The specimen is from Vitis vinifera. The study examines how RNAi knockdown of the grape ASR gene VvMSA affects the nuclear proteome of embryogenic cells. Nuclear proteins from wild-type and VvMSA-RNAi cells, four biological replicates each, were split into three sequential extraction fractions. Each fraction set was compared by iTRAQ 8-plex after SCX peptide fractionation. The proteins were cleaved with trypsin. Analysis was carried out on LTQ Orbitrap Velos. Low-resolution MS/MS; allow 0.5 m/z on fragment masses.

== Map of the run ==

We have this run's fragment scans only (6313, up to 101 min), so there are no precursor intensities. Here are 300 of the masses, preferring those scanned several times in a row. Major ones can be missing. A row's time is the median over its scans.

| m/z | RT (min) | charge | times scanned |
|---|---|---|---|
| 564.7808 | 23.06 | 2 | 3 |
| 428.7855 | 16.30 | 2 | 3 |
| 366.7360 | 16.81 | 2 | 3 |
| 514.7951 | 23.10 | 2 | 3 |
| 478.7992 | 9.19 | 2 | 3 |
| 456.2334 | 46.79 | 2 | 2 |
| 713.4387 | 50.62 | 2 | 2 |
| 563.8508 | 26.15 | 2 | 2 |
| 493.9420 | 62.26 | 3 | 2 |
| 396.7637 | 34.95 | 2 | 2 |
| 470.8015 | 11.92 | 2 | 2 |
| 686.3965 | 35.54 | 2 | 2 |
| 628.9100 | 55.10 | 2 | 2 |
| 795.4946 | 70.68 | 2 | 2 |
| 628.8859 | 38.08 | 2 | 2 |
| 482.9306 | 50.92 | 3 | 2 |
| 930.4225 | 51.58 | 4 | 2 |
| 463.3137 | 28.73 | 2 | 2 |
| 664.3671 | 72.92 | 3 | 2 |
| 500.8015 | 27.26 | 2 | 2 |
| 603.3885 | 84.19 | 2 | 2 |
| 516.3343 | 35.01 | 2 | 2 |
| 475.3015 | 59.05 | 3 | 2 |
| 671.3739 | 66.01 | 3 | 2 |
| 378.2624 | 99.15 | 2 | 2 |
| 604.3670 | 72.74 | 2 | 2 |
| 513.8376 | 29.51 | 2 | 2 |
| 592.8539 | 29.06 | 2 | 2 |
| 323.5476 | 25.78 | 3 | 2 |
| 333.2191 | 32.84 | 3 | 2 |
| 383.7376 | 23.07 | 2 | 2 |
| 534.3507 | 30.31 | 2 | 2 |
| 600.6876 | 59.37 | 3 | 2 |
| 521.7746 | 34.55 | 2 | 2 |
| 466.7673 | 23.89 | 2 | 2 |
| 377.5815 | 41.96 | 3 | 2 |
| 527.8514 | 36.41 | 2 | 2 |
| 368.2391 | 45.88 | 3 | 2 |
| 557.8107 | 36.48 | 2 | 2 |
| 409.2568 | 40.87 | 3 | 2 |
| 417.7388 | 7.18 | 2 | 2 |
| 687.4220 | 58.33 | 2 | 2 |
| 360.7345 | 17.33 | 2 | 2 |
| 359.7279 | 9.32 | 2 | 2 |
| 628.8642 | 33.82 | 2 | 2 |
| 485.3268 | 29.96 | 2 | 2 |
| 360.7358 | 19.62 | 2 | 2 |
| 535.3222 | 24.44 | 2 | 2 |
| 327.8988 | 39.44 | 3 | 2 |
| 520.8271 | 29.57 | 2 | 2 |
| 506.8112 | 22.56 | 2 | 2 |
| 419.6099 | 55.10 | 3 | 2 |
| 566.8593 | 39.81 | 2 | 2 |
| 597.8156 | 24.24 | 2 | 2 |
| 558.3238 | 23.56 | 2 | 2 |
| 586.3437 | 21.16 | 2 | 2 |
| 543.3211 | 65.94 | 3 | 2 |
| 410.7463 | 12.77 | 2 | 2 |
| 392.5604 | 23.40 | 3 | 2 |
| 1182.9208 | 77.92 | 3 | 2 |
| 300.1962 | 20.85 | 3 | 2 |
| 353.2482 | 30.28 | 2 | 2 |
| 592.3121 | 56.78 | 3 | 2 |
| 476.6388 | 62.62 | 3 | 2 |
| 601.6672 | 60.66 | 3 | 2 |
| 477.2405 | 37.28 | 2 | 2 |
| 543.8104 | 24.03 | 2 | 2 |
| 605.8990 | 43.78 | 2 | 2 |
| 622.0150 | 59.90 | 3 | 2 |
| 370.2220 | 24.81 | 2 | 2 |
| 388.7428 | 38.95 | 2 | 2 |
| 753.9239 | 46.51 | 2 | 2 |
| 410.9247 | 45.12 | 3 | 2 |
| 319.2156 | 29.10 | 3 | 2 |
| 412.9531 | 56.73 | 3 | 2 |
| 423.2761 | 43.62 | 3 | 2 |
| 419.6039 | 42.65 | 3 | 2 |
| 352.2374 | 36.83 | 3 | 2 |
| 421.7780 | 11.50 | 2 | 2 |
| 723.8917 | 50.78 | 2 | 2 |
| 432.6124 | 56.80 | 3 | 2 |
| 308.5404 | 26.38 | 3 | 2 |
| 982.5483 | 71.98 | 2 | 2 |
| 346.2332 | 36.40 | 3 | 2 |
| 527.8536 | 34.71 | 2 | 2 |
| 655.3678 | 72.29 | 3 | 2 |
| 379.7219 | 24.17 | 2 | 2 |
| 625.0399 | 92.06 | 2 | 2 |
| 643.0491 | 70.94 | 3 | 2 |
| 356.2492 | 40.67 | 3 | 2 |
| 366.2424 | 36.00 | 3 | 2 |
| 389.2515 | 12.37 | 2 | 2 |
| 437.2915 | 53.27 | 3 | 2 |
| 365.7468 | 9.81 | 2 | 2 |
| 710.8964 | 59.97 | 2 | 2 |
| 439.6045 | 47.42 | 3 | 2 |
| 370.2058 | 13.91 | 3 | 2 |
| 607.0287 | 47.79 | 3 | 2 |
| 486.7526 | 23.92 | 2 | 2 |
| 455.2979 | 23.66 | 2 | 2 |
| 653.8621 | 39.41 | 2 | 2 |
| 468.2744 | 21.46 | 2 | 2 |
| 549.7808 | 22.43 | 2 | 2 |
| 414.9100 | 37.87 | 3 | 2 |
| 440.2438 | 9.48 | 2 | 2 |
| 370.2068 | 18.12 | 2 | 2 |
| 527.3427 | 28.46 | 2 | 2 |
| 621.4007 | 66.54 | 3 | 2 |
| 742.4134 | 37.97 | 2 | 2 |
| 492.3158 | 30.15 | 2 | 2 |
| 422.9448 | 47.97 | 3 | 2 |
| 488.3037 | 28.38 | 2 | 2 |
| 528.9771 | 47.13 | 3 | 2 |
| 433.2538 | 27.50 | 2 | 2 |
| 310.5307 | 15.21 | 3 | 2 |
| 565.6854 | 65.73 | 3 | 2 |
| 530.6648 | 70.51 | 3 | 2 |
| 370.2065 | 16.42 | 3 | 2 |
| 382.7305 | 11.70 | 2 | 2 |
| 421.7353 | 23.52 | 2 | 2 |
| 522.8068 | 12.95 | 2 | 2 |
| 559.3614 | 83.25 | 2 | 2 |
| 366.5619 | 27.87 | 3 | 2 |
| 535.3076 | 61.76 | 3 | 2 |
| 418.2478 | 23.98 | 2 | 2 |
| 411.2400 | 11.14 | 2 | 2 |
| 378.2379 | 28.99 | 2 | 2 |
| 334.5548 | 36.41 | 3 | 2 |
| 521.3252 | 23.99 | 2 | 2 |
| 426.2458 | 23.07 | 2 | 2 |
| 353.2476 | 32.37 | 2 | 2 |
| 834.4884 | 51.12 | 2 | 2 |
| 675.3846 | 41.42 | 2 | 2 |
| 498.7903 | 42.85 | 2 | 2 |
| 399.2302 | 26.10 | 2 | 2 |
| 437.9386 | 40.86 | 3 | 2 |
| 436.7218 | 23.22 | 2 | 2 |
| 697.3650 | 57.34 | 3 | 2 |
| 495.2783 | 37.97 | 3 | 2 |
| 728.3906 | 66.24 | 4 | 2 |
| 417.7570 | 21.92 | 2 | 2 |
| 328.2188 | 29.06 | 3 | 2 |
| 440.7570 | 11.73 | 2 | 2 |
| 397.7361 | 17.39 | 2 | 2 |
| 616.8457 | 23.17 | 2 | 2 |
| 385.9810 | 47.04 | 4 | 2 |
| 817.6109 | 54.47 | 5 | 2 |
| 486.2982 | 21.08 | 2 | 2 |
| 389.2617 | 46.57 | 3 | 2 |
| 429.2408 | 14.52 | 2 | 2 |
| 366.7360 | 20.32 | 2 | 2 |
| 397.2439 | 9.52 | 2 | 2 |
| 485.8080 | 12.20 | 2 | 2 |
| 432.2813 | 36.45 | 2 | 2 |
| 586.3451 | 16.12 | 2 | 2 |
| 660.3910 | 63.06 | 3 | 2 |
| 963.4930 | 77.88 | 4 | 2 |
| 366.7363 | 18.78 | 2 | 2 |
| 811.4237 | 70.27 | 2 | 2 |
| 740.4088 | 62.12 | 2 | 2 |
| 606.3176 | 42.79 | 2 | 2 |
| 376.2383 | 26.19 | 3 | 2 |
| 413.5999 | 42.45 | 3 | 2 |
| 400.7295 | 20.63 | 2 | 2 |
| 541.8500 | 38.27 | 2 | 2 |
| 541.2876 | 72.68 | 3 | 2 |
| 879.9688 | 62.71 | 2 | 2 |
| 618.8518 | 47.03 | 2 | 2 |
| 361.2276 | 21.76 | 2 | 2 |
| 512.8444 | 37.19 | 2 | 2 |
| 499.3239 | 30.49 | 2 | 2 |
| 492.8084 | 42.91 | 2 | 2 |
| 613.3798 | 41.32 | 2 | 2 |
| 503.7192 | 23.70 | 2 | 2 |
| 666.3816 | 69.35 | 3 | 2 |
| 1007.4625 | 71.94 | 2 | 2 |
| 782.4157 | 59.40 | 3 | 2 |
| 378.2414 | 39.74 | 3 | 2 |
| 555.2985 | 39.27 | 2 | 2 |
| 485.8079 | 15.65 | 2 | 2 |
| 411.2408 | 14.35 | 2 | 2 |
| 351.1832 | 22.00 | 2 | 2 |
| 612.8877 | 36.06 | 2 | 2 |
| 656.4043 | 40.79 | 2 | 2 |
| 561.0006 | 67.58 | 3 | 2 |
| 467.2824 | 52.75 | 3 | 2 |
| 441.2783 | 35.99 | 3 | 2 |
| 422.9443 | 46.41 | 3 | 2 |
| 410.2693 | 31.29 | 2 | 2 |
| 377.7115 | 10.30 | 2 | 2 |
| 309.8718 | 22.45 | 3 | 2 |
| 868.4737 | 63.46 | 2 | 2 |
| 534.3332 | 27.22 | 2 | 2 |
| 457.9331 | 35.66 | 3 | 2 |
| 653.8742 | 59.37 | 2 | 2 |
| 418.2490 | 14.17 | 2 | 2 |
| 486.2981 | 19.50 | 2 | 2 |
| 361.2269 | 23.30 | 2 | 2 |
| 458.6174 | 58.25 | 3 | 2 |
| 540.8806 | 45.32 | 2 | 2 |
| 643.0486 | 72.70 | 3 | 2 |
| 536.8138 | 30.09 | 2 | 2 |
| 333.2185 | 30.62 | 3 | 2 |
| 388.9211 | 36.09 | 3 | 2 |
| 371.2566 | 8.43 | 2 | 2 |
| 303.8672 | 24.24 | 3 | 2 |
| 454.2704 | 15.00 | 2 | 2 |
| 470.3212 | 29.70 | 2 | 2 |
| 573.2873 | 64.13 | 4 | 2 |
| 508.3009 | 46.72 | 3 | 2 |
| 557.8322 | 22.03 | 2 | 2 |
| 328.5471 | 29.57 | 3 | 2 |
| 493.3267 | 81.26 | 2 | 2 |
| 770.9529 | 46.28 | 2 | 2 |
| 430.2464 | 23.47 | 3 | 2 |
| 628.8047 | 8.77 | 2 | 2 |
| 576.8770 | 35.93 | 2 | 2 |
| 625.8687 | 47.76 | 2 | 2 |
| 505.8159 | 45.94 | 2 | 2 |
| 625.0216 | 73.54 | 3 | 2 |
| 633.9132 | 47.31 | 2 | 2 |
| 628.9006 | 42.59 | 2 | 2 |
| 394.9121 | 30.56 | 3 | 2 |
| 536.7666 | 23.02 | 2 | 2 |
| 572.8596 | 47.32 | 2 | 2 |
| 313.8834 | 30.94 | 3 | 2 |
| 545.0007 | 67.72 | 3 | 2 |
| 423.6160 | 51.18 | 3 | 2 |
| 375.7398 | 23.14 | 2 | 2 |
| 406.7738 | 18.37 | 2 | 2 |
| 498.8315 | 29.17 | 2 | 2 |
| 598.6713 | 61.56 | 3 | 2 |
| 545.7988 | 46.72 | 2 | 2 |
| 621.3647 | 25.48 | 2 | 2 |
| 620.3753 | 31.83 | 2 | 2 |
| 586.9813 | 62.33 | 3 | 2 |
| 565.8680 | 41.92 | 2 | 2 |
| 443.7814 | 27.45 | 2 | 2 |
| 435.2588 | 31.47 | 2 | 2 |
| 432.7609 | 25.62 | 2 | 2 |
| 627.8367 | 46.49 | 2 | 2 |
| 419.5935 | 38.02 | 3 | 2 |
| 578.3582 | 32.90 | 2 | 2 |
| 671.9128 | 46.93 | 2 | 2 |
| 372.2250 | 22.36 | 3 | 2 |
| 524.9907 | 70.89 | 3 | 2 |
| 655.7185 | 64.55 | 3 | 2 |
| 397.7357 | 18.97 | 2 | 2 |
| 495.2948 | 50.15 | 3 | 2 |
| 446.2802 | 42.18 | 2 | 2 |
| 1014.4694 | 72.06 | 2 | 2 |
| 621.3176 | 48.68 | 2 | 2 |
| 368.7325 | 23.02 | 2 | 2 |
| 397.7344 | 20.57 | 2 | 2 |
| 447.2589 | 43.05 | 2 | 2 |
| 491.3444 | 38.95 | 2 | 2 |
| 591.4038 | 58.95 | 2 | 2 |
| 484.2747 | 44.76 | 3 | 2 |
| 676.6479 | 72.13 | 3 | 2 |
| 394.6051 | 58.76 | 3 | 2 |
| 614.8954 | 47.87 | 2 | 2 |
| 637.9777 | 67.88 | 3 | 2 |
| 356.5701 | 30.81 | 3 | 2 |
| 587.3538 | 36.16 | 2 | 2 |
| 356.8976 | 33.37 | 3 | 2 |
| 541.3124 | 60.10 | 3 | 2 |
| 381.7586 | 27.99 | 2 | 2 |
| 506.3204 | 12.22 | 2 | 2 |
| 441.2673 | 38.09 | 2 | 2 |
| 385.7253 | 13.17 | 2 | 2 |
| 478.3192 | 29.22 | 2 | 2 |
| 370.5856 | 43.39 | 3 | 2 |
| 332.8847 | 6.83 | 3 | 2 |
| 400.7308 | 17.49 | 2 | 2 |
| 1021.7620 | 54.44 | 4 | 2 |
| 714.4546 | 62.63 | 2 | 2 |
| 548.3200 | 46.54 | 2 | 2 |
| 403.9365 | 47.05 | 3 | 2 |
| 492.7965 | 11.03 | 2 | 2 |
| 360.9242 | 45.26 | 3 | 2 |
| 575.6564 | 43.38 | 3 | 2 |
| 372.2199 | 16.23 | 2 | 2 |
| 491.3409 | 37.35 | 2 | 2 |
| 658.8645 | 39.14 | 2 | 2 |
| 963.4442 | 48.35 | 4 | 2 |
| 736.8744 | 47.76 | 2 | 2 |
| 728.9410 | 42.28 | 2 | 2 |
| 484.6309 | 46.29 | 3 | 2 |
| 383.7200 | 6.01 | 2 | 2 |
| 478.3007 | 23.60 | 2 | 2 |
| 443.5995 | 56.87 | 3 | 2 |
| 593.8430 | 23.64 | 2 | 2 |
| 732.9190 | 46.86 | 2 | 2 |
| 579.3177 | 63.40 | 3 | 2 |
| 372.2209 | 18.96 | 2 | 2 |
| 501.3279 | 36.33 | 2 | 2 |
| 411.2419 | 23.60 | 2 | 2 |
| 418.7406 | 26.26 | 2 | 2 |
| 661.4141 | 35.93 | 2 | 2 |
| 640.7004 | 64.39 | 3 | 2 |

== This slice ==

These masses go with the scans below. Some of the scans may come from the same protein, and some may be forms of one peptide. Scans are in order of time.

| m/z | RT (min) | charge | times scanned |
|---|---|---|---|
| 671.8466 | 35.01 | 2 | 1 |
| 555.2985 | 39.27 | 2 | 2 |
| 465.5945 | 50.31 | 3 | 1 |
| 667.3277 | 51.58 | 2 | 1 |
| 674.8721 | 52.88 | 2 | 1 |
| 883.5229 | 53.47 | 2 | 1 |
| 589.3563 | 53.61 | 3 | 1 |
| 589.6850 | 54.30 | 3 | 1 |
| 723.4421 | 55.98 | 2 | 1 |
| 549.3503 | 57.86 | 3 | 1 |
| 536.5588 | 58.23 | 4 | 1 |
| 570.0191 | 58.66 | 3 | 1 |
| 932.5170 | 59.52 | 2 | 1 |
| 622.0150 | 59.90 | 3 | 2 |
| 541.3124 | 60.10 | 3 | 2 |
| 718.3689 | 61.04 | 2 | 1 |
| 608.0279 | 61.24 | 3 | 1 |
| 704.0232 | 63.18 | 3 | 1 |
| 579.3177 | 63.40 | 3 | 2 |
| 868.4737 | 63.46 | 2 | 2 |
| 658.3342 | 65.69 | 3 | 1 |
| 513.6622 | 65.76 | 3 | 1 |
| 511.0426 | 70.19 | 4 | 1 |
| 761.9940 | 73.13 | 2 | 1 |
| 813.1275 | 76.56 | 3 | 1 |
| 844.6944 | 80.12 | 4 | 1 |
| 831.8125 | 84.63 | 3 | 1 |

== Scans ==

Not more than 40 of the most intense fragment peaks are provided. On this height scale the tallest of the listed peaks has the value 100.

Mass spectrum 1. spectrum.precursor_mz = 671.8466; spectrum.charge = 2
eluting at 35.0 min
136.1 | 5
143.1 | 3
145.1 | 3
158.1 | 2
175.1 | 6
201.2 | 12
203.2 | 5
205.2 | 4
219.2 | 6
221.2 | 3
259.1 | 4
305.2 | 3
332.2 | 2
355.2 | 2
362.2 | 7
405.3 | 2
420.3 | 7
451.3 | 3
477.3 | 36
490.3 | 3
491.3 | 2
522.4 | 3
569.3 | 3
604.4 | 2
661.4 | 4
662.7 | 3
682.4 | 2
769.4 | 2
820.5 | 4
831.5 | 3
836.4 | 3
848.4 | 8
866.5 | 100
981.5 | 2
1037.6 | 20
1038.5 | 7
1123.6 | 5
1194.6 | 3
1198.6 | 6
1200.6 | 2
Top candidate: [+304.2054]-GDPSLGYSSR (0.99)
From: RRM domain-containing protein (VitviT2T_028761, A0ABY9DU34)
Annotated peaks: {"Imm-Y": 136.1, "y1-NH3+": 158.1, "y1+": 175.1, "y3-NH3+": 332.2, "b1+": 362.2, "b2+": 477.3, "y5+": 569.3, "b4+": 661.4, "y6+": 682.4, "y7+": 769.4, "b6+": 831.5, "y8-H2O+": 848.4, "y8+": 866.5, "y9+": 981.5}

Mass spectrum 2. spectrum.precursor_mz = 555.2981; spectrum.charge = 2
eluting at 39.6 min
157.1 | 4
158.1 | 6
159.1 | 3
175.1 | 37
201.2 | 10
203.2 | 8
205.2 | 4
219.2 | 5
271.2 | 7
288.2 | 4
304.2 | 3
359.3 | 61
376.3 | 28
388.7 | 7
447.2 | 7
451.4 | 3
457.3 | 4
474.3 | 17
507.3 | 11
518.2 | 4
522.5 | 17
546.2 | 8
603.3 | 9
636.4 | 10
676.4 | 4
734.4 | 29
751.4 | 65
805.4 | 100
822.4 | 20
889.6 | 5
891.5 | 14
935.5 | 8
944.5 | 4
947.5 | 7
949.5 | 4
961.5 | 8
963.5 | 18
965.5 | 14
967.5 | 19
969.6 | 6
Top candidate: [+304.2054]-AMEDAIR (0.98)
From: Glycine-rich RNA-binding protein RZ1C (RZ1C_1, A0A438JSH4)
Annotated peaks: {"y1-H2O+": 157.1, "y1-NH3+": 158.1, "y1+": 175.1, "y2-NH3+": 271.2, "y2+": 288.2, "y3+": 359.3, "b1+": 376.3, "y4-NH3+": 457.3, "y4+": 474.3, "b2+": 507.3, "prec-H2O++": 546.2, "y5+": 603.3, "b3+": 636.4, "y6+": 734.4, "b4+": 751.4, "b5+": 822.4, "b6+": 935.5}

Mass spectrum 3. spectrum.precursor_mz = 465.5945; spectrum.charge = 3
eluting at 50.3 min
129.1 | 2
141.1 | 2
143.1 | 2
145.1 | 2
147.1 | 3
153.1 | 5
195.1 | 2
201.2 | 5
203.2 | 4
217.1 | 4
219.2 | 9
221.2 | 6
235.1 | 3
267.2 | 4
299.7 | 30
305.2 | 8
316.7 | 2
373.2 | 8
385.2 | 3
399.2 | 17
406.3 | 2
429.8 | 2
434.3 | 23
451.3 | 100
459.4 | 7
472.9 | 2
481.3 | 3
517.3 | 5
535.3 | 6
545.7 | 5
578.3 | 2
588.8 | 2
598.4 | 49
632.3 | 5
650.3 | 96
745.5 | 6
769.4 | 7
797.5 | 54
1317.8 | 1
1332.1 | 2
Top candidate: no confident match

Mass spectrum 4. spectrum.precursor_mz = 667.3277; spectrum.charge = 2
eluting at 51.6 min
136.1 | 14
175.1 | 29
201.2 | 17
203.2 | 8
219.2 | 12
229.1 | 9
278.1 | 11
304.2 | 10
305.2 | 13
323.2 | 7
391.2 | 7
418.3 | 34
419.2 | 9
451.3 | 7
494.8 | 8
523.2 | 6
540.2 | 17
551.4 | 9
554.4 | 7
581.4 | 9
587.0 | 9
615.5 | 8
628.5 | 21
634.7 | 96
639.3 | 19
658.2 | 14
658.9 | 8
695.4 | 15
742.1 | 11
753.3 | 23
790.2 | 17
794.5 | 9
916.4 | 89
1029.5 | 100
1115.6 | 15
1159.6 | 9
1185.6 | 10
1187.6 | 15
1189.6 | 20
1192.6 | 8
Top candidate: [+304.2054]-IYNVSC[+45.9877]ER (0.99)
From: MORF/ORRM1/DAG-like MORF domain-containing protein (VitviT2T_006766, A0ABY9BXG0)
Annotated peaks: {"Imm-Y": 136.1, "y1+": 175.1, "y2+": 304.2, "b1+": 418.3, "b1+ iso1": 419.2, "y4-NH3+": 523.2, "y4+": 540.2, "b2+": 581.4, "y5+": 639.3, "prec-H2O++": 658.2, "b3+": 695.4, "y6+": 753.3, "b4+": 794.5, "y7+": 916.4, "b7+": 1159.6}

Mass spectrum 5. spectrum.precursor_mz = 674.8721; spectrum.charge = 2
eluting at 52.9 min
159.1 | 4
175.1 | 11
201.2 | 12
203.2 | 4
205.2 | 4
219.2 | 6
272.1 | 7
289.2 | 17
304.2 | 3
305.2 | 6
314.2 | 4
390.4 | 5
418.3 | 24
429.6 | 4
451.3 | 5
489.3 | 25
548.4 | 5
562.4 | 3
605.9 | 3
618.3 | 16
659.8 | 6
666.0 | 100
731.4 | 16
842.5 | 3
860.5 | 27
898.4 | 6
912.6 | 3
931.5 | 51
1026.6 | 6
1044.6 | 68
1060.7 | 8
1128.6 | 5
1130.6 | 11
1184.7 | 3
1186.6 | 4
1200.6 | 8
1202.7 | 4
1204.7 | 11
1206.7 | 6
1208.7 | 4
Top candidate: [+304.2054]-LAELEAENR (0.95)
From: Uncharacterized protein (VIT_05s0094g00060, D7T2A4)
Annotated peaks: {"y1+": 175.1, "y2-NH3+": 272.1, "y2+": 289.2, "a1+": 390.4, "b1+ or y3+": 418.3, "y4+ or b2+": 489.3, "y5+ or b3+": 618.3, "prec-H2O++": 666.0, "b4+ or y6+": 731.4, "b5+ or y7+": 860.5, "y8+": 931.5, "b7+": 1060.7}

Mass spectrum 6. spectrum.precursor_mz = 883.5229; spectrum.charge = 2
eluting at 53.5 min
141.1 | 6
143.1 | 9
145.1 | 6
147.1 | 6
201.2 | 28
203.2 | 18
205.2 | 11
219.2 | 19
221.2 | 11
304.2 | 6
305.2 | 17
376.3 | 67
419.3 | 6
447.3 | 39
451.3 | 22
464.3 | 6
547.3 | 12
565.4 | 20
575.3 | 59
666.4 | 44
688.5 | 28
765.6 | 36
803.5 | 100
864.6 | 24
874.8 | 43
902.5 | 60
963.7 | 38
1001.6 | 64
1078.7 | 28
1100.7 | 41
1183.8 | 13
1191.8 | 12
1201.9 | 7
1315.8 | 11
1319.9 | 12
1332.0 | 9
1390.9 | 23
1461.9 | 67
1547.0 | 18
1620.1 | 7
Top candidate: [+304.2054]-AAQLDVVVTNK[+304.2054] (0.90)
From: 60S ribosomal protein L32-1 (VitviT2T_015338, A0ABY9CNA8)
Annotated peaks: {"b1+": 376.3, "a2+": 419.3, "b2+": 447.3, "y1+": 451.3, "a3+ or y2-H2O+": 547.3, "y2+": 565.4, "b3+": 575.3, "y3+": 666.4, "b4+": 688.5, "y4+": 765.6, "b5+": 803.5, "y5+": 864.6, "prec-H2O++": 874.8, "b6+": 902.5, "y6+": 963.7, "b7+": 1001.6, "y7+": 1078.7, "b8+": 1100.7, "b9-H2O+": 1183.8, "y8+": 1191.8, "b9+": 1201.9, "b10+": 1315.8, "y9+": 1319.9, "y10+": 1390.9}

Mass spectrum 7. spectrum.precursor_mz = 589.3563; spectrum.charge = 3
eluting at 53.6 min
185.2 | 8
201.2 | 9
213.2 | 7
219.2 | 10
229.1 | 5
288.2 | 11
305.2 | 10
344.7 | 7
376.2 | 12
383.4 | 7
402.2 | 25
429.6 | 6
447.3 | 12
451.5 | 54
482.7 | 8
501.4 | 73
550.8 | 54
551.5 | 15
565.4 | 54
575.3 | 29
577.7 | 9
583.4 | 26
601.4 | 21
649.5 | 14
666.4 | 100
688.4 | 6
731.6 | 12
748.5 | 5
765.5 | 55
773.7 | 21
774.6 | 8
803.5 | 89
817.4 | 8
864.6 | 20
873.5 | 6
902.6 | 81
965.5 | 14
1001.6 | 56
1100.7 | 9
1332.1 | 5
Same neutral mass as scan 6, in a different charge state and at about the same time. Recurring here: that scan's b6+, b7+, b8+, y1+, y2+, y3+, y4+ and y5+.
Top candidate: [+304.2054]-AAQLDVVVTNK[+304.2054] (0.99)
From: 60S ribosomal protein L32-1 (VitviT2T_015338, A0ABY9CNA8)
Annotated peaks: {"b3++": 288.2, "b4++": 344.7, "b1+": 376.2, "y4++": 383.4, "b5++": 402.2, "b2+": 447.3, "y1+": 451.5, "y6++": 482.7, "b7++": 501.4, "b8++": 550.8, "y2+": 565.4, "b3+": 575.3, "prec-H2O+++": 583.4, "b9++": 601.4, "b10-H2O++": 649.5, "y3+": 666.4, "b4+": 688.4, "y4-NH3+": 748.5, "y4+": 765.5, "b5+": 803.5, "y5+": 864.6, "b6+": 902.6, "b7+": 1001.6, "b8+": 1100.7}

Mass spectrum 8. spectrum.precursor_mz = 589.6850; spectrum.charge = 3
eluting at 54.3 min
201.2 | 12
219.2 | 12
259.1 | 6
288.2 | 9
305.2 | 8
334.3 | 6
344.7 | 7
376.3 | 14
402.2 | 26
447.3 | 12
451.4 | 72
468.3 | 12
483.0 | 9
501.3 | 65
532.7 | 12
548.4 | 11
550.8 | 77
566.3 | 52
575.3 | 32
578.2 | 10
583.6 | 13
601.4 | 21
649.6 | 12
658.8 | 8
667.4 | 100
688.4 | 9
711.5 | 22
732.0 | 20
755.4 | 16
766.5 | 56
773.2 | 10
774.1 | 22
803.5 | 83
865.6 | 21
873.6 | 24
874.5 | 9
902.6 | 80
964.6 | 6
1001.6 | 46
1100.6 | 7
Relative to scan 7, the neutral mass is about 0.99 Da heavier. The peaks in common include that scan's b6+, b7+, b7++, b8+, b8++, b9++, y1+ and y6++.
Top candidate: [+304.2054]-AAQLDVVVTN[+0.9840]K[+304.2054] (0.99)
From: 60S ribosomal protein L32-1 (VitviT2T_015338, A0ABY9CNA8)
Annotated peaks: {"b3++": 288.2, "y3++": 334.3, "b4++": 344.7, "b1+": 376.3, "b5++": 402.2, "b2+": 447.3, "y1+": 451.4, "y6++": 483.0, "b7++": 501.3, "y2-H2O+": 548.4, "b8++": 550.8, "y2+": 566.3, "b3+": 575.3, "b9++": 601.4, "b10++": 658.8, "y3+": 667.4, "b4+": 688.4, "y4+": 766.5, "b5+": 803.5, "y5+": 865.6, "b6+": 902.6, "y6+": 964.6, "b7+": 1001.6, "b8+": 1100.6}

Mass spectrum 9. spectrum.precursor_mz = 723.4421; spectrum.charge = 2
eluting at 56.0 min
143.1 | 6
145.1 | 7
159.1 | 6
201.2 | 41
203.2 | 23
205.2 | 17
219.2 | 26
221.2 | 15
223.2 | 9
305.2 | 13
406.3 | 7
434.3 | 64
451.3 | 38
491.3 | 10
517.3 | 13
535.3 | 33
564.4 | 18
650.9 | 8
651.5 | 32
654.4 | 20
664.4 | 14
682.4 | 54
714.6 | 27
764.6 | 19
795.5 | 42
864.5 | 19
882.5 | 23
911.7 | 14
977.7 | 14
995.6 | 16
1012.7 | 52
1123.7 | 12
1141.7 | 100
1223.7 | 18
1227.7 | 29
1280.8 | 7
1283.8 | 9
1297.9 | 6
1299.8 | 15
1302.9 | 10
Top candidate: [+304.2054]-ETFISLK[+304.2054] (0.95)
From: Uncharacterized protein (VIT_07s0130g00290, F6HGJ5)
Annotated peaks: {"a1+": 406.3, "b1+": 434.3, "y1+": 451.3, "b2-H2O+": 517.3, "b2+": 535.3, "y2+": 564.4, "y3+": 651.5, "a3+": 654.4, "b3-H2O+": 664.4, "b3+": 682.4, "prec-H2O++": 714.6, "y4+": 764.6, "b4+": 795.5, "b5-H2O+": 864.5, "b5+": 882.5, "y5+": 911.7, "b6-H2O+": 977.7, "b6+": 995.6, "y6+": 1012.7}

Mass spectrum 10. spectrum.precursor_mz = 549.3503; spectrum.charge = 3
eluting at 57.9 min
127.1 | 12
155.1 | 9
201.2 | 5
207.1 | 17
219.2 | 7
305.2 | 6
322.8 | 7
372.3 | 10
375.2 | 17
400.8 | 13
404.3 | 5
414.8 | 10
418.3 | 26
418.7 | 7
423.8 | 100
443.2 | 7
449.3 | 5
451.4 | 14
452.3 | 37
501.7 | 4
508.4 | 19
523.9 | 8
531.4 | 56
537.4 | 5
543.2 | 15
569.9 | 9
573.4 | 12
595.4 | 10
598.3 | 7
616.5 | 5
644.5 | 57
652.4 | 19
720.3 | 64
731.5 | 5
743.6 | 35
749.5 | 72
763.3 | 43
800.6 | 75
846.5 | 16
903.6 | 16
Top candidate: [+304.2054]-LILVGPPGSGK[+304.2054] (0.99)
From: a variant or close relative of adenylate kinase (ADK-B_2, A0A438K966)
Annotated peaks: {"b3++": 322.8, "b4++": 372.3, "y5++": 375.2, "b5++": 400.8, "y6-H2O++": 414.8, "b1+": 418.3, "y6++": 423.8, "y7-H2O++": 443.2, "b6++": 449.3, "y1+": 451.4, "y7++": 452.3, "y8++": 501.7, "y2+": 508.4, "b2+": 531.4, "b9++": 569.9, "y3+": 595.4, "b10++": 598.3, "a3+": 616.5, "b3+": 644.5, "y4+": 652.4, "y5-H2O+": 731.5, "b4+": 743.6, "y5+": 749.5, "b5+": 800.6, "y6+": 846.5, "y7+": 903.6}

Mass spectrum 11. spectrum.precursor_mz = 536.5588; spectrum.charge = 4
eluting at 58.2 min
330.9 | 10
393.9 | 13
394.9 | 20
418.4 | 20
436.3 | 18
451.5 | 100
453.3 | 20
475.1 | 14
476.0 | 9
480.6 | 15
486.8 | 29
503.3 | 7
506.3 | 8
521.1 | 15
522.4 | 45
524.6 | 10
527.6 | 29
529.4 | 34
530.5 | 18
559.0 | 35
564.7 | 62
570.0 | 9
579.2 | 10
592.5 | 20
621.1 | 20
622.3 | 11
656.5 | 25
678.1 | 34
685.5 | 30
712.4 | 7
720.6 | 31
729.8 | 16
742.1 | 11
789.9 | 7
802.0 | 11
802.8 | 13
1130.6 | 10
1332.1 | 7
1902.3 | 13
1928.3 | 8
Top candidate: [+304.2054]-INQQNPMLITYAK[+304.2054] via the M+1 peak (0.99)
From: RRM domain-containing protein (VitviT2T_009522, A0ABY9C529)
Annotated peaks: {"b3++": 330.9, "y4++": 393.9, "b4++": 394.9, "b1+": 418.4, "y1+": 451.5, "y2+": 522.4, "y8++": 621.1, "y9++": 678.1, "y3+": 685.5, "b10-H2O++": 720.6, "b10++": 729.8, "y10++": 742.1, "b11-H2O++": 802.0, "b7+": 1130.6}

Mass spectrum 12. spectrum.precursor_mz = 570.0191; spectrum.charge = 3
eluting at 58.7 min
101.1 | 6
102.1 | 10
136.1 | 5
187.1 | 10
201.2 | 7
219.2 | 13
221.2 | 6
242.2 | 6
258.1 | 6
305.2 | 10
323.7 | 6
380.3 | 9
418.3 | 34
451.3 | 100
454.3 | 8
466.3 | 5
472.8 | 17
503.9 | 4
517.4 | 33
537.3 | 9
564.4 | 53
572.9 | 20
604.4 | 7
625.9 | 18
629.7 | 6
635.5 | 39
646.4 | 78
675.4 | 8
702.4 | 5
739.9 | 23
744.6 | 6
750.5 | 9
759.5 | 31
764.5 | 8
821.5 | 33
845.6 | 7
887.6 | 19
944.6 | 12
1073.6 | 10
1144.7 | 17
Top candidate: [+304.2054]-IVELQGEALK[+304.2054] (0.99)
From: K Homology domain-containing protein (VITISV_031054, A5AF63)
Annotated peaks: {"b3++": 323.7, "b4++": 380.3, "b1+": 418.3, "y1+": 451.3, "y6-H2O++": 466.3, "b6++": 472.8, "b2+": 517.4, "b7++": 537.3, "y2+": 564.4, "b8++": 572.9, "b9++": 629.7, "y3+": 635.5, "b3+": 646.4, "b4+": 759.5, "y4+": 764.5, "y5+": 821.5, "b5+": 887.6, "b6+": 944.6, "b7+": 1073.6, "b8+": 1144.7}

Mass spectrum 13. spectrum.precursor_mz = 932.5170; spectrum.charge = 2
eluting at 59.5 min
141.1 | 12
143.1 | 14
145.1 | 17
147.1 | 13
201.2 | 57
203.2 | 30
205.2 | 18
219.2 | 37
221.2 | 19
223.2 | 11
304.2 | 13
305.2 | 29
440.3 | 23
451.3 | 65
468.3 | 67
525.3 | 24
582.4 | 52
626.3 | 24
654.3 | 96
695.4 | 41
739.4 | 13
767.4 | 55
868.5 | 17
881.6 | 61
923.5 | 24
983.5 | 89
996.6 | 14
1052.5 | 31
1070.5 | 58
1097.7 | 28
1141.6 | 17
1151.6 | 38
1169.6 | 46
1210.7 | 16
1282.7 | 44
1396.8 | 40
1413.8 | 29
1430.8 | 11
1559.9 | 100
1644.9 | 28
Top candidate: [+304.2054]-YGEITDSVIMK[+304.2054] (0.99)
From: RRM domain-containing protein (VitviT2T_028761, A0ABY9DU34)
Annotated peaks: {"a1+": 440.3, "y1+": 451.3, "b1+": 468.3, "b2+": 525.3, "y2+": 582.4, "a3+": 626.3, "b3+": 654.3, "y3+": 695.4, "a4+": 739.4, "b4+": 767.4, "b5+": 868.5, "y5+": 881.6, "prec-H2O++": 923.5, "b6+": 983.5, "y6+": 996.6, "b7-H2O+": 1052.5, "b7+": 1070.5, "y7+": 1097.7, "a8+": 1141.6, "b8-H2O+": 1151.6, "b8+": 1169.6, "y8+": 1210.7, "b9+": 1282.7, "y10+": 1396.8, "b10+": 1413.8}

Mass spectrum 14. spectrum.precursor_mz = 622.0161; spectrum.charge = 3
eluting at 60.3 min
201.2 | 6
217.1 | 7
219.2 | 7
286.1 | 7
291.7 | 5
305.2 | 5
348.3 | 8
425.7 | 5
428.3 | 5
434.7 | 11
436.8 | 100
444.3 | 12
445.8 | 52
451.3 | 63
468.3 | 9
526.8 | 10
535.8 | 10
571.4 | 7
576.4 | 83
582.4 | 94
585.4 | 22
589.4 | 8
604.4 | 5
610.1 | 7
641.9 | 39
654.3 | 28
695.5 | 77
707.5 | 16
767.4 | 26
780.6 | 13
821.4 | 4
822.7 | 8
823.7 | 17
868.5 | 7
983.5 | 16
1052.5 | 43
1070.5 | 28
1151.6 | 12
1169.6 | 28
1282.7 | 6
The same neutral mass as scan 13, in a different charge state. Recurring here: scan 13's b5+, b6+, b7+, b8+, b9+, y1+, y2+ and y3+.
Top candidate: [+304.2054]-YGEITDSVIMK[+304.2054] (0.99)
From: RRM domain-containing protein (VitviT2T_028761, A0ABY9DU34)
Annotated peaks: {"y2++": 291.7, "y3++": 348.3, "b5-H2O++": 425.7, "b5++": 434.7, "y1+": 451.3, "b1+": 468.3, "b7-H2O++": 526.8, "b7++": 535.8, "b8-H2O++": 576.4, "y2+": 582.4, "b8++": 585.4, "b9++": 641.9, "b3+": 654.3, "y3+": 695.5, "b10++": 707.5, "b4+": 767.4, "b5+": 868.5, "b6+": 983.5, "b7-H2O+": 1052.5, "b7+": 1070.5, "b8-H2O+": 1151.6, "b8+": 1169.6, "b9+": 1282.7}

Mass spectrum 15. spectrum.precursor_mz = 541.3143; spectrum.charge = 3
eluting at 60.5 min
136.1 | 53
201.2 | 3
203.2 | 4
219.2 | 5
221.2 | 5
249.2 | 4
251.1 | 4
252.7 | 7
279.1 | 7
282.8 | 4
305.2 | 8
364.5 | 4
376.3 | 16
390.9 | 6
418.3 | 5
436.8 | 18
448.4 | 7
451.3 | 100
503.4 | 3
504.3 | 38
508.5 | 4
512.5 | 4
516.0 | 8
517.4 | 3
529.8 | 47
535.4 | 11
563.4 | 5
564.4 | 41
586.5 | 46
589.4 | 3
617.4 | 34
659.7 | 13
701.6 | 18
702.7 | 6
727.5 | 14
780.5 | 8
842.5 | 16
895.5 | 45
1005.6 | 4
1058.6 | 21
Top candidate: [+304.2054]-AQLYDYLK[+304.2054] (0.99)
From: Nop domain-containing protein (VitviT2T_021201, A0ABY9D691)
Annotated peaks: {"Imm-Y": 136.1, "y2++": 282.8, "b1+": 376.3, "b4++": 390.9, "b5++": 448.4, "y1+": 451.3, "y5++": 503.4, "b2+": 504.3, "b6++": 529.8, "prec-H2O+++": 535.4, "y2+": 564.4, "b7++": 586.5, "a3+": 589.4, "b3+": 617.4, "y3+": 727.5, "b4+": 780.5, "y4+": 842.5, "b5+": 895.5, "y5+": 1005.6, "b6+": 1058.6}

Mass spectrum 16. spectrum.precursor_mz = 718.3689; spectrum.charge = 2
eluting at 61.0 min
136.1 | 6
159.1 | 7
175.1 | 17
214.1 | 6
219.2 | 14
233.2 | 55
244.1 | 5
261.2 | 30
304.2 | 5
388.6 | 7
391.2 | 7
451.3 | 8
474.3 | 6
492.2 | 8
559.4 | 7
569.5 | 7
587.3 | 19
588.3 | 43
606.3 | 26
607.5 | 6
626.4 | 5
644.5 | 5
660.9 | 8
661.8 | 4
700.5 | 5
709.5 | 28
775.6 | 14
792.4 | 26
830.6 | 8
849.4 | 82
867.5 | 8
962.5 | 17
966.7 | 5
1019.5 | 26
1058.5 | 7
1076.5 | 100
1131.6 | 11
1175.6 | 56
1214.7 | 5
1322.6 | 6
Top candidate: IFVGGLGWNTSER (0.99)
From: Glycine-rich RNA-binding protein RZ1C (RZ1C_1, A0A438JSH4)
Annotated peaks: {"Imm-W": 159.1, "y1+": 175.1, "a2+": 233.2, "b2-NH3+": 244.1, "b2+": 261.2, "y2+": 304.2, "y3+": 391.2, "y4+": 492.2, "a6+": 559.4, "b6-H2O+": 569.5, "b6+": 587.3, "y11++ or y5-H2O+": 588.3, "y5+": 606.3, "b7-H2O+": 626.4, "b7+": 644.5, "prec-H2O++": 709.5, "y6+": 792.4, "b8+": 830.6, "y7+": 849.4, "y8+": 962.5, "y9+": 1019.5, "y10-H2O+": 1058.5, "y10+": 1076.5, "y11+": 1175.6, "y12+": 1322.6}

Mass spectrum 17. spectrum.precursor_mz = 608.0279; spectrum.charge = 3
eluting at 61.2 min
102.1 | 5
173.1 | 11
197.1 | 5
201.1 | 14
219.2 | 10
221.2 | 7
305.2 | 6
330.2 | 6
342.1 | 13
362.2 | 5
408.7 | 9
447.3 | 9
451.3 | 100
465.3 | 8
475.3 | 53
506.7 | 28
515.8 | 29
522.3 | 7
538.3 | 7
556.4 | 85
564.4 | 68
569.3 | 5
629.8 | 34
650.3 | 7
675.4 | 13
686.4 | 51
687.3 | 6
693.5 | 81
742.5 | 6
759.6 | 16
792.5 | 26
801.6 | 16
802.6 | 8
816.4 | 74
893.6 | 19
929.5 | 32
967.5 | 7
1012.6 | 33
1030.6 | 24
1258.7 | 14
Top candidate: [+304.2054]-GLPDEITVEIK[+304.2054] (0.99)
From: K Homology domain-containing protein (VITISV_031054, A5AF63)
Annotated peaks: {"b1+": 362.2, "b5++": 408.7, "a2+ or y5++": 447.3, "y1+": 451.3, "b6++": 465.3, "b2+": 475.3, "b7-H2O++": 506.7, "b7++": 515.8, "b8-H2O++": 556.4, "y2+": 564.4, "b9++": 629.8, "y3-H2O+": 675.4, "b10++": 686.4, "y3+": 693.5, "y4+": 792.5, "b5+": 816.4, "y5+": 893.6, "b6+": 929.5, "b7-H2O+": 1012.6, "b7+": 1030.6, "b9+": 1258.7}

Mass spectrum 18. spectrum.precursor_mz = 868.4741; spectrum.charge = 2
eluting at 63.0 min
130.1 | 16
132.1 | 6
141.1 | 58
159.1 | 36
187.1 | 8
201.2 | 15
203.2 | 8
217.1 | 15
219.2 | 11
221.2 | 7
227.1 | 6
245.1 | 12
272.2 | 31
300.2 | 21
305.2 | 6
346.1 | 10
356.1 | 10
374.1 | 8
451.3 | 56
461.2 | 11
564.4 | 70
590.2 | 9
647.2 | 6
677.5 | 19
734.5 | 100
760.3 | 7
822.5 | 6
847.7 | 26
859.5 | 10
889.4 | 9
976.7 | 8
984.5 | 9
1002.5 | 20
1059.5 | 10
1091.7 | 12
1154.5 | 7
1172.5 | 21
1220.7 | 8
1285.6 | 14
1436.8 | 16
Top candidate: IWSEEDELGILK[+304.2054] (0.99)
From: Glabrous enhancer-binding protein-like DBD domain-containing protein (VitviT2T_014866, A0ABY9CKZ9)
Annotated peaks: {"Imm-W": 159.1, "a2+": 272.2, "b2+": 300.2, "y1+": 451.3, "y2+": 564.4, "y3+": 677.5, "y4+": 734.5, "b6+": 760.3, "y5+": 847.7, "prec-H2O++": 859.5, "b7+": 889.4, "y6+": 976.7, "b8-H2O+": 984.5, "b8+": 1002.5, "b9+": 1059.5, "y7+": 1091.7, "b10-H2O+": 1154.5, "b10+": 1172.5, "y8+": 1220.7, "b11+": 1285.6, "y10+": 1436.8}

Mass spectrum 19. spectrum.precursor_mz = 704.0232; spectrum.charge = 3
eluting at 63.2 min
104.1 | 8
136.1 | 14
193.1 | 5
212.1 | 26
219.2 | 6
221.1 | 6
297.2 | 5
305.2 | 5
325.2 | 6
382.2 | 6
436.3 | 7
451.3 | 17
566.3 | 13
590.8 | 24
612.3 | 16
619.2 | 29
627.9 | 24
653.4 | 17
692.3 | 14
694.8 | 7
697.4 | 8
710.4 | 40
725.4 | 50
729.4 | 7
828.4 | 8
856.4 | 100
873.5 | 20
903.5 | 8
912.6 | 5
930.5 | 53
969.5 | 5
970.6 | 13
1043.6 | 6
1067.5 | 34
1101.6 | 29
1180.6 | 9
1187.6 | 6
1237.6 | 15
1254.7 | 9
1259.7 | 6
Top candidate: [+304.2054]-GC[+45.9877]TLMPNIGYGSDK[+304.2054] (0.99)
From: 60S ribosomal protein L32-1 (VitviT2T_015338, A0ABY9CNA8)
Annotated peaks: {"Imm-M": 104.1, "Imm-Y": 136.1, "y1+": 451.3, "y2+": 566.3, "b8++": 590.8, "b3+": 612.3, "y9++": 627.9, "y3+": 653.4, "a4+": 697.4, "y4+": 710.4, "b4+": 725.4, "b11++": 729.4, "a5+": 828.4, "b5+": 856.4, "y5+": 873.5, "y6-H2O+": 912.6, "y6+": 930.5, "y7+": 1043.6, "b7+": 1067.5, "b8+": 1180.6, "b9+": 1237.6, "y9+": 1254.7}

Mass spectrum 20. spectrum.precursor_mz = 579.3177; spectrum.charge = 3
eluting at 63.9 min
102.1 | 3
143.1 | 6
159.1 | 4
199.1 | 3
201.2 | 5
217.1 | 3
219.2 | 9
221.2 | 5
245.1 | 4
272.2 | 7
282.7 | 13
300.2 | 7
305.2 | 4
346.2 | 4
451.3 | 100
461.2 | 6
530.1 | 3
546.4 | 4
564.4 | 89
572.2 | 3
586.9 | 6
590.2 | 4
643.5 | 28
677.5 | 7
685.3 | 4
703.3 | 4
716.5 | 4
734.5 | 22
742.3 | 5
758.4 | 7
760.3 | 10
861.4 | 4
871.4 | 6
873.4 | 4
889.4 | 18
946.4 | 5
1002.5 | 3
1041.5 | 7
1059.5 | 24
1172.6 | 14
Same neutral mass as scan 18, at another charge. The peaks in common include scan 18's b7+, b8+, b9+, b10+, y1+, y2+, y3+ and y4+.
Top candidate: IWSEEDELGILK[+304.2054] (0.99)
From: Glabrous enhancer-binding protein-like DBD domain-containing protein (VitviT2T_014866, A0ABY9CKZ9)
Annotated peaks: {"Imm-W": 159.1, "a2+": 272.2, "y2++": 282.7, "b2+": 300.2, "y1+": 451.3, "y2+": 564.4, "b10++": 586.9, "b11++": 643.5, "y3+": 677.5, "y4-H2O+": 716.5, "y4+": 734.5, "b6-H2O+": 742.3, "b6+": 760.3, "b7-H2O+": 871.4, "b7+": 889.4, "b8+": 1002.5, "b9-H2O+": 1041.5, "b9+": 1059.5, "b10+": 1172.6}

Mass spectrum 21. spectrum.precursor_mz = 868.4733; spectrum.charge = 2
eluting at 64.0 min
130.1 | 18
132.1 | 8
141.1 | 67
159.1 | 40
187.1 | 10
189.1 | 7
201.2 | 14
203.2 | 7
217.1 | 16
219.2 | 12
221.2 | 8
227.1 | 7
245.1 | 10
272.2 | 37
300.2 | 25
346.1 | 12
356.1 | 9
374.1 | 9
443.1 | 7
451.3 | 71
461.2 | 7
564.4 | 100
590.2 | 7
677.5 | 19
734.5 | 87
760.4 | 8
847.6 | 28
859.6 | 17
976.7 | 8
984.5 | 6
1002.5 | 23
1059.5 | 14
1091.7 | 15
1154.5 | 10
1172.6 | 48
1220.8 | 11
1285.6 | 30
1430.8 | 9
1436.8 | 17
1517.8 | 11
Same neutral mass as scan 20, in a different charge state and at about the same time. Shared peaks include that scan's b6+, b8+, b9+, b10+, y1+, y2+, y3+ and y4+.
Top candidate: IWSEEDELGILK[+304.2054] (0.99)
From: Glabrous enhancer-binding protein-like DBD domain-containing protein (VitviT2T_014866, A0ABY9CKZ9)
Annotated peaks: {"Imm-W": 159.1, "a2+": 272.2, "b2+": 300.2, "y1+": 451.3, "y2+": 564.4, "y3+": 677.5, "y4+": 734.5, "b6+": 760.4, "y5+": 847.6, "prec-H2O++": 859.6, "y6+": 976.7, "b8-H2O+": 984.5, "b8+": 1002.5, "b9+": 1059.5, "y7+": 1091.7, "b10-H2O+": 1154.5, "b10+": 1172.6, "y8+": 1220.8, "b11+": 1285.6, "y10+": 1436.8}

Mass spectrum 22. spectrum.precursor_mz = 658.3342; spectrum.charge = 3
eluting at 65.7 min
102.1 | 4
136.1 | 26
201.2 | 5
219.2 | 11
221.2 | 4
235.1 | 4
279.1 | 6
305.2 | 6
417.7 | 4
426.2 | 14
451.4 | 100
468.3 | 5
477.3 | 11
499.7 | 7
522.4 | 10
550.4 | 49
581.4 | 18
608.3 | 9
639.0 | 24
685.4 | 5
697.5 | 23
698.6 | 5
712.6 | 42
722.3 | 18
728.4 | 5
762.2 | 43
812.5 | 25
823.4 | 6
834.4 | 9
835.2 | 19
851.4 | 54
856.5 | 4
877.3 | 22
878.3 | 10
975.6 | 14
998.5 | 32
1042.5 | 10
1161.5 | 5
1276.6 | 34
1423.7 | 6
Top candidate: [+304.2054]-GDMNEFYDFVK[+304.2054] (0.99)
From: Glabrous enhancer-binding protein-like DBD domain-containing protein (VitviT2T_014866, A0ABY9CKZ9)
Annotated peaks: {"Imm-Y": 136.1, "b5++": 426.2, "y1+": 451.4, "b2+": 477.3, "b6++": 499.7, "y2+": 550.4, "b7++": 581.4, "b3+": 608.3, "b8++": 639.0, "y3+": 697.5, "y3+ iso1": 698.6, "b9++": 712.6, "b4+": 722.3, "b10++": 762.2, "y4+": 812.5, "a5+": 823.4, "b5-NH3+": 834.4, "b5+": 851.4, "y5+": 975.6, "b6+": 998.5, "b7+": 1161.5, "b8+": 1276.6, "b9+": 1423.7}

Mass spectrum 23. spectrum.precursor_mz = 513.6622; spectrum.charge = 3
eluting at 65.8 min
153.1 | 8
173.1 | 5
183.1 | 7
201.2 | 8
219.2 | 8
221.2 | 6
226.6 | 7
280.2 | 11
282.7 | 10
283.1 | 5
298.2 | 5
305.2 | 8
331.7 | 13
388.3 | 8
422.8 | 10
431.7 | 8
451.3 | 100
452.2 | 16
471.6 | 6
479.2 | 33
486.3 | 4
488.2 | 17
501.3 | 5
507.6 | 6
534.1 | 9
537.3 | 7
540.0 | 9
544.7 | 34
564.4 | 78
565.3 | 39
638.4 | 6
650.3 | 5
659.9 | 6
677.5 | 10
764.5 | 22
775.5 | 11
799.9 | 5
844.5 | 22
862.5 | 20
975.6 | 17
Top candidate: [+304.2054]-M[+15.9949]LPLSLLK[+304.2054] (0.99)
From: Sm domain-containing protein (VitviT2T_009485, A0ABY9C4Z5)
Annotated peaks: {"y2++": 282.7, "b3++": 331.7, "b4++": 388.3, "b5-H2O++": 422.8, "b5++": 431.7, "y1+": 451.3, "b6++ or y6++": 488.2, "a2+": 537.3, "y7++ or b7++": 544.7, "y2+": 564.4, "y3+": 677.5, "y4+": 764.5, "b4+": 775.5, "b5-H2O+": 844.5, "b5+": 862.5, "b6+": 975.6}

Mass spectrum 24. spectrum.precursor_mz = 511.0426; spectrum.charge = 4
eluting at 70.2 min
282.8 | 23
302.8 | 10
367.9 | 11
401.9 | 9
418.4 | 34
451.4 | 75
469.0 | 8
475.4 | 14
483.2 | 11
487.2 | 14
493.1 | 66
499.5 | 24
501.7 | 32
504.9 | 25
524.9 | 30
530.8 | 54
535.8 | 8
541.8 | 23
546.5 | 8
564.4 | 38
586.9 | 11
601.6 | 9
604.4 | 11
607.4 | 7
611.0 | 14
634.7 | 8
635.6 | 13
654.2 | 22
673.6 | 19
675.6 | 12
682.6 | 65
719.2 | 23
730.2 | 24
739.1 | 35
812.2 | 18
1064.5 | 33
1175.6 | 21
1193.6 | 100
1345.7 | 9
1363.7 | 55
Top candidate: [+304.2054]-IWSEEDELGILK[+304.2054] via the M+1 peak (0.99)
From: Glabrous enhancer-binding protein-like DBD domain-containing protein (VitviT2T_014866, A0ABY9CKZ9)
Annotated peaks: {"y2++": 282.8, "b2++": 302.8, "y4++": 367.9, "b1+": 418.4, "y1+": 451.4, "b5++": 475.4, "y2+": 564.4, "b2+": 604.4, "y8++": 611.0, "b8++": 654.2, "b9-H2O++": 673.6, "y9++": 675.6, "b9++": 682.6, "y10++": 719.2, "b10-H2O++": 730.2, "b10++": 739.1, "y11++": 812.2, "b6+": 1064.5, "b7-H2O+": 1175.6, "b7+": 1193.6, "b9-H2O+": 1345.7, "b9+": 1363.7}

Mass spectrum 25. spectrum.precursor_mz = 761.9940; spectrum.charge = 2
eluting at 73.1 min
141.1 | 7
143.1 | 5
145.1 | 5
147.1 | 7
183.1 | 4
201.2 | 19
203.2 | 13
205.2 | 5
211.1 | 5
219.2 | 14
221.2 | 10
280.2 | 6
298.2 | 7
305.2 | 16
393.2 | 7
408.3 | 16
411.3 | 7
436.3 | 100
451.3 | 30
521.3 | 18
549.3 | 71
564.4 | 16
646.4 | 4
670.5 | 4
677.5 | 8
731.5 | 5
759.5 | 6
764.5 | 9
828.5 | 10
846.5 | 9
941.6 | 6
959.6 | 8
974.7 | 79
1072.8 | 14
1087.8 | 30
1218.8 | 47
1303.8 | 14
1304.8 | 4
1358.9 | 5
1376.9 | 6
Compared with scan 23, this peptide measures about 15.99 Da lighter. Shared peaks include scan 23's y1+, y2+, y3+ and y4+. Shifted by that mass: scan 23's b4+ to 759.5, b5+ to 846.5, b6+ to 959.6.
Top candidate: [+304.2054]-MLPLSLLK[+304.2054] (0.99)
From: Sm domain-containing protein (VitviT2T_009485, A0ABY9C4Z5)
Annotated peaks: {"a1+": 408.3, "b1+": 436.3, "y1+": 451.3, "a2+": 521.3, "b2+": 549.3, "y2+": 564.4, "b3+": 646.4, "y3+": 677.5, "a4+": 731.5, "b4+": 759.5, "y4+": 764.5, "b5-H2O+": 828.5, "b5+": 846.5, "b6-H2O+": 941.6, "b6+": 959.6, "y6+": 974.7, "b7+": 1072.8, "y7+": 1087.8}

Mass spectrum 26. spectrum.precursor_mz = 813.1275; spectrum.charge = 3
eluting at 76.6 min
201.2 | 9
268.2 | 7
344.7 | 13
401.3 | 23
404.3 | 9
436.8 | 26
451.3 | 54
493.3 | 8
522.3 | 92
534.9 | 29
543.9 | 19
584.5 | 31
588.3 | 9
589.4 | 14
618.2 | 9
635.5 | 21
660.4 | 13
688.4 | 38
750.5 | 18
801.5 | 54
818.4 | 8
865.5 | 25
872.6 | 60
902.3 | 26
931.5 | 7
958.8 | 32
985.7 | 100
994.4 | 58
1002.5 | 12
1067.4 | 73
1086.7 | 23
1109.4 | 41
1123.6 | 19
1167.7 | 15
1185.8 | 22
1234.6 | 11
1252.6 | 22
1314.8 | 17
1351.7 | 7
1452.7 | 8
Top candidate: [+304.2054]-VGQVIAITVEEEDDIAK[+304.2054] (0.99)
From: Acetyltransferase component of pyruvate dehydrogenase complex (VvCHDp000285_3, A0A438J973)
Annotated peaks: {"b4++": 344.7, "b5++": 401.3, "b1+": 404.3, "b6++": 436.8, "y1+": 451.3, "b7++": 493.3, "y2+": 522.3, "b8-H2O++": 534.9, "b8++": 543.9, "b9-H2O++": 584.5, "b3+": 589.4, "y3+": 635.5, "a4+": 660.4, "b4+": 688.4, "y4+": 750.5, "b5+": 801.5, "y5+": 865.5, "b6+": 872.6, "b14++": 902.3, "b15++": 958.8, "b7+": 985.7, "y6+ or b16++": 994.4, "b8+": 1086.7, "y7+": 1123.6, "b9-H2O+": 1167.7, "b9+": 1185.8, "y8-H2O+": 1234.6, "y8+": 1252.6, "b10+": 1314.8, "y9+": 1351.7, "y10+": 1452.7}

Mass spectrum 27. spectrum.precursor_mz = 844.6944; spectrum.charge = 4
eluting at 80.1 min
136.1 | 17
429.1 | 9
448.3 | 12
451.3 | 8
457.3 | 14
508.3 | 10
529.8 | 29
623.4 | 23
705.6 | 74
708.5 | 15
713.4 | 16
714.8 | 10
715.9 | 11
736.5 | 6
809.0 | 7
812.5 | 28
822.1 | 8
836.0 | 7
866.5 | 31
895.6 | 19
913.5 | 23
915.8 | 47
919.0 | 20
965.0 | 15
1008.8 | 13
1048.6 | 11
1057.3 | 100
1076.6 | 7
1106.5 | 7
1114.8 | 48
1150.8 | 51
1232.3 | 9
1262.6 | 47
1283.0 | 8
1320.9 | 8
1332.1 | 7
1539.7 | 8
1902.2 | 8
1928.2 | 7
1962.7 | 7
Top candidate: [+304.2054]-GFGFVTYADPSVVDSVIEDTHVIN[+0.9840]GK[+304.2054] (0.98)
From: RRM domain-containing protein (VitviT2T_028761, A0ABY9DU34)
Annotated peaks: {"Imm-Y": 136.1, "y1+": 451.3, "b6++": 457.3, "y2+": 508.3, "y3+": 623.4, "y17+++": 705.6, "b4+": 713.4, "y10++": 715.9, "y4+": 736.5, "y12++": 809.0, "b5+": 812.5, "y20+++": 822.1, "y13++": 866.5, "b6-H2O+": 895.6, "b6+": 913.5, "y14++": 915.8, "y16++": 1008.8, "a7+ or y17-H2O++": 1048.6, "y17++": 1057.3, "b7+": 1076.6, "y18++": 1114.8, "y19++": 1150.8, "y20++": 1232.3, "b9+": 1262.6, "y21++": 1283.0, "b22++": 1320.9, "y22++": 1332.1}

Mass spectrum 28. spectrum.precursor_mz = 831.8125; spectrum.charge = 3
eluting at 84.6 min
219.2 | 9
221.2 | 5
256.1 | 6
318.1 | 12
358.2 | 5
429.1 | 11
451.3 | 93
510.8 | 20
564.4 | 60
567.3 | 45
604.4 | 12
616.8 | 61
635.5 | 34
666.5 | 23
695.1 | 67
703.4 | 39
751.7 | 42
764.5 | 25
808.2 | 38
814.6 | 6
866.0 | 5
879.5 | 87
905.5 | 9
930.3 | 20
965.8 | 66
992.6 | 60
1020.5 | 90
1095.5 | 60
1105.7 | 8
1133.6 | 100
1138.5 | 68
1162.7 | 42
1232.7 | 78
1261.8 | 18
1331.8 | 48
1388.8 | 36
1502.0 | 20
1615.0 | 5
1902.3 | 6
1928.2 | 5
Top candidate: [+304.2054]-GELVSDDLVVGIIDEAIK[+304.2054] (0.99)
From: adenylate kinase (ADK-B_2, A0A438K966)
Annotated peaks: {"y3++": 318.1, "y1+": 451.3, "b7++": 510.8, "y2+": 564.4, "b8++": 567.3, "b3+": 604.4, "b9++": 616.8, "y3+": 635.5, "b10++": 666.5, "b11++": 695.1, "b4+": 703.4, "b12++": 751.7, "y4+": 764.5, "b13++": 808.2, "b14++": 866.0, "y5+": 879.5, "b6+": 905.5, "b15++": 930.3, "b16++": 965.8, "y6+": 992.6, "b7+": 1020.5, "y7+": 1105.7, "b8+": 1133.6, "y8+": 1162.7, "b9+": 1232.7, "y9+": 1261.8, "b10+": 1331.8, "b11+": 1388.8, "b12+": 1502.0, "b13+": 1615.0}

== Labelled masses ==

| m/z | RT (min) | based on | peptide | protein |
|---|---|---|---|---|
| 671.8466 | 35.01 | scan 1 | [+304.2054]-GDPSLGYSSR | RRM domain-containing protein (A0ABY9DU34) |
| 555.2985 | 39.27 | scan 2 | [+304.2054]-AMEDAIR | Glycine-rich RNA-binding protein RZ1C (A0A438JSH4) |
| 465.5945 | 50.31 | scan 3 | unknown | - |
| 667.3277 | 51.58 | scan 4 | [+304.2054]-IYNVSC[+45.9877]ER | MORF/ORRM1/DAG-like MORF domain-containing protein (A0ABY9BXG0) |
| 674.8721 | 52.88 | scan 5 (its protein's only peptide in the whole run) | [+304.2054]-LAELEAENR | Uncharacterized protein (D7T2A4) (rests on one peptide) |
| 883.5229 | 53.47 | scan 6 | [+304.2054]-AAQLDVVVTNK[+304.2054] | 60S ribosomal protein L32-1 (A0ABY9CNA8) |
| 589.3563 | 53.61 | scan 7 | [+304.2054]-AAQLDVVVTNK[+304.2054] | 60S ribosomal protein L32-1 (A0ABY9CNA8) |
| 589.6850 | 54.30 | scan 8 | [+304.2054]-AAQLDVVVTN[+0.9840]K[+304.2054] | 60S ribosomal protein L32-1 (A0ABY9CNA8) |
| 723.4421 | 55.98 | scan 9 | [+304.2054]-ETFISLK[+304.2054] | Uncharacterized protein (F6HGJ5) |
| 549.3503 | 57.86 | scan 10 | [+304.2054]-LILVGPPGSGK[+304.2054] | a variant or close relative of adenylate kinase (A0A438K966) |
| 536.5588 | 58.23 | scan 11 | [+304.2054]-INQQNPMLITYAK[+304.2054] via the M+1 peak | RRM domain-containing protein (A0ABY9C529) |
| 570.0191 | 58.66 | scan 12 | [+304.2054]-IVELQGEALK[+304.2054] | K Homology domain-containing protein (A5AF63) |
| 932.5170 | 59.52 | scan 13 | [+304.2054]-YGEITDSVIMK[+304.2054] | RRM domain-containing protein (A0ABY9DU34) |
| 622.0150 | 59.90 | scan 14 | [+304.2054]-YGEITDSVIMK[+304.2054] | RRM domain-containing protein (A0ABY9DU34) |
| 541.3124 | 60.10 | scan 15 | [+304.2054]-AQLYDYLK[+304.2054] | Nop domain-containing protein (A0ABY9D691) |
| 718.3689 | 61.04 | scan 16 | IFVGGLGWNTSER | Glycine-rich RNA-binding protein RZ1C (A0A438JSH4) |
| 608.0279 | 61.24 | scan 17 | [+304.2054]-GLPDEITVEIK[+304.2054] | K Homology domain-containing protein (A5AF63) |
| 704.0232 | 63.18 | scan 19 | [+304.2054]-GC[+45.9877]TLMPNIGYGSDK[+304.2054] | 60S ribosomal protein L32-1 (A0ABY9CNA8) |
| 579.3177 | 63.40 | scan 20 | IWSEEDELGILK[+304.2054] | Glabrous enhancer-binding protein-like DBD domain-containing protein (A0ABY9CKZ9) |
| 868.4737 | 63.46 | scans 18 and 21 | IWSEEDELGILK[+304.2054] | Glabrous enhancer-binding protein-like DBD domain-containing protein (A0ABY9CKZ9) |
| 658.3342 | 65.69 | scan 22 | [+304.2054]-GDMNEFYDFVK[+304.2054] | Glabrous enhancer-binding protein-like DBD domain-containing protein (A0ABY9CKZ9) |
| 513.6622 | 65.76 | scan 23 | [+304.2054]-M[+15.9949]LPLSLLK[+304.2054] | Sm domain-containing protein (A0ABY9C4Z5) |
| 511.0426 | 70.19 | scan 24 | [+304.2054]-IWSEEDELGILK[+304.2054] via the M+1 peak | Glabrous enhancer-binding protein-like DBD domain-containing protein (A0ABY9CKZ9) |
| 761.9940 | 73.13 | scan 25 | [+304.2054]-MLPLSLLK[+304.2054] | Sm domain-containing protein (A0ABY9C4Z5) |
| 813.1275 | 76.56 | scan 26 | [+304.2054]-VGQVIAITVEEEDDIAK[+304.2054] | Acetyltransferase component of pyruvate dehydrogenase complex (A0A438J973) |
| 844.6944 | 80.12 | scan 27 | [+304.2054]-GFGFVTYADPSVVDSVIEDTHVIN[+0.9840]GK[+304.2054] | RRM domain-containing protein (A0ABY9DU34) |
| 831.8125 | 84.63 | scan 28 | [+304.2054]-GELVSDDLVVGIIDEAIK[+304.2054] | adenylate kinase (A0A438K966) |

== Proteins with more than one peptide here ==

- Scans 1, 13, 14 and 27: 3 peptides of RRM domain-containing protein (VitviT2T_028761, A0ABY9DU34). These scans cover residues 42-52, 61-86 and 269-278 of its 420 residues.
- Scans 2 and 16: 2 peptides of Glycine-rich RNA-binding protein RZ1C (RZ1C_1, A0A438JSH4). These scans cover residues 9-21 and 138-144 of its 441 residues.
- Scans 6, 7, 8 and 19: 2 peptides of 60S ribosomal protein L32-1 (VitviT2T_015338, A0ABY9CNA8). These scans cover residues 49-62 and 113-123 of its 133 residues.
- Scans 10 and 28: 2 peptides of adenylate kinase (ADK-B_2, A0A438K966) or of its close relatives.
- Scans 12 and 17: 2 peptides of K Homology domain-containing protein (VITISV_031054, A5AF63). These scans cover residues 239-248 and 398-408 of its 473 residues.
- Scans 18, 20, 21, 22 and 24: 2 peptides of Glabrous enhancer-binding protein-like DBD domain-containing protein (VitviT2T_014866, A0ABY9CKZ9). These scans cover residues 206-217 and 234-244 of its 437 residues.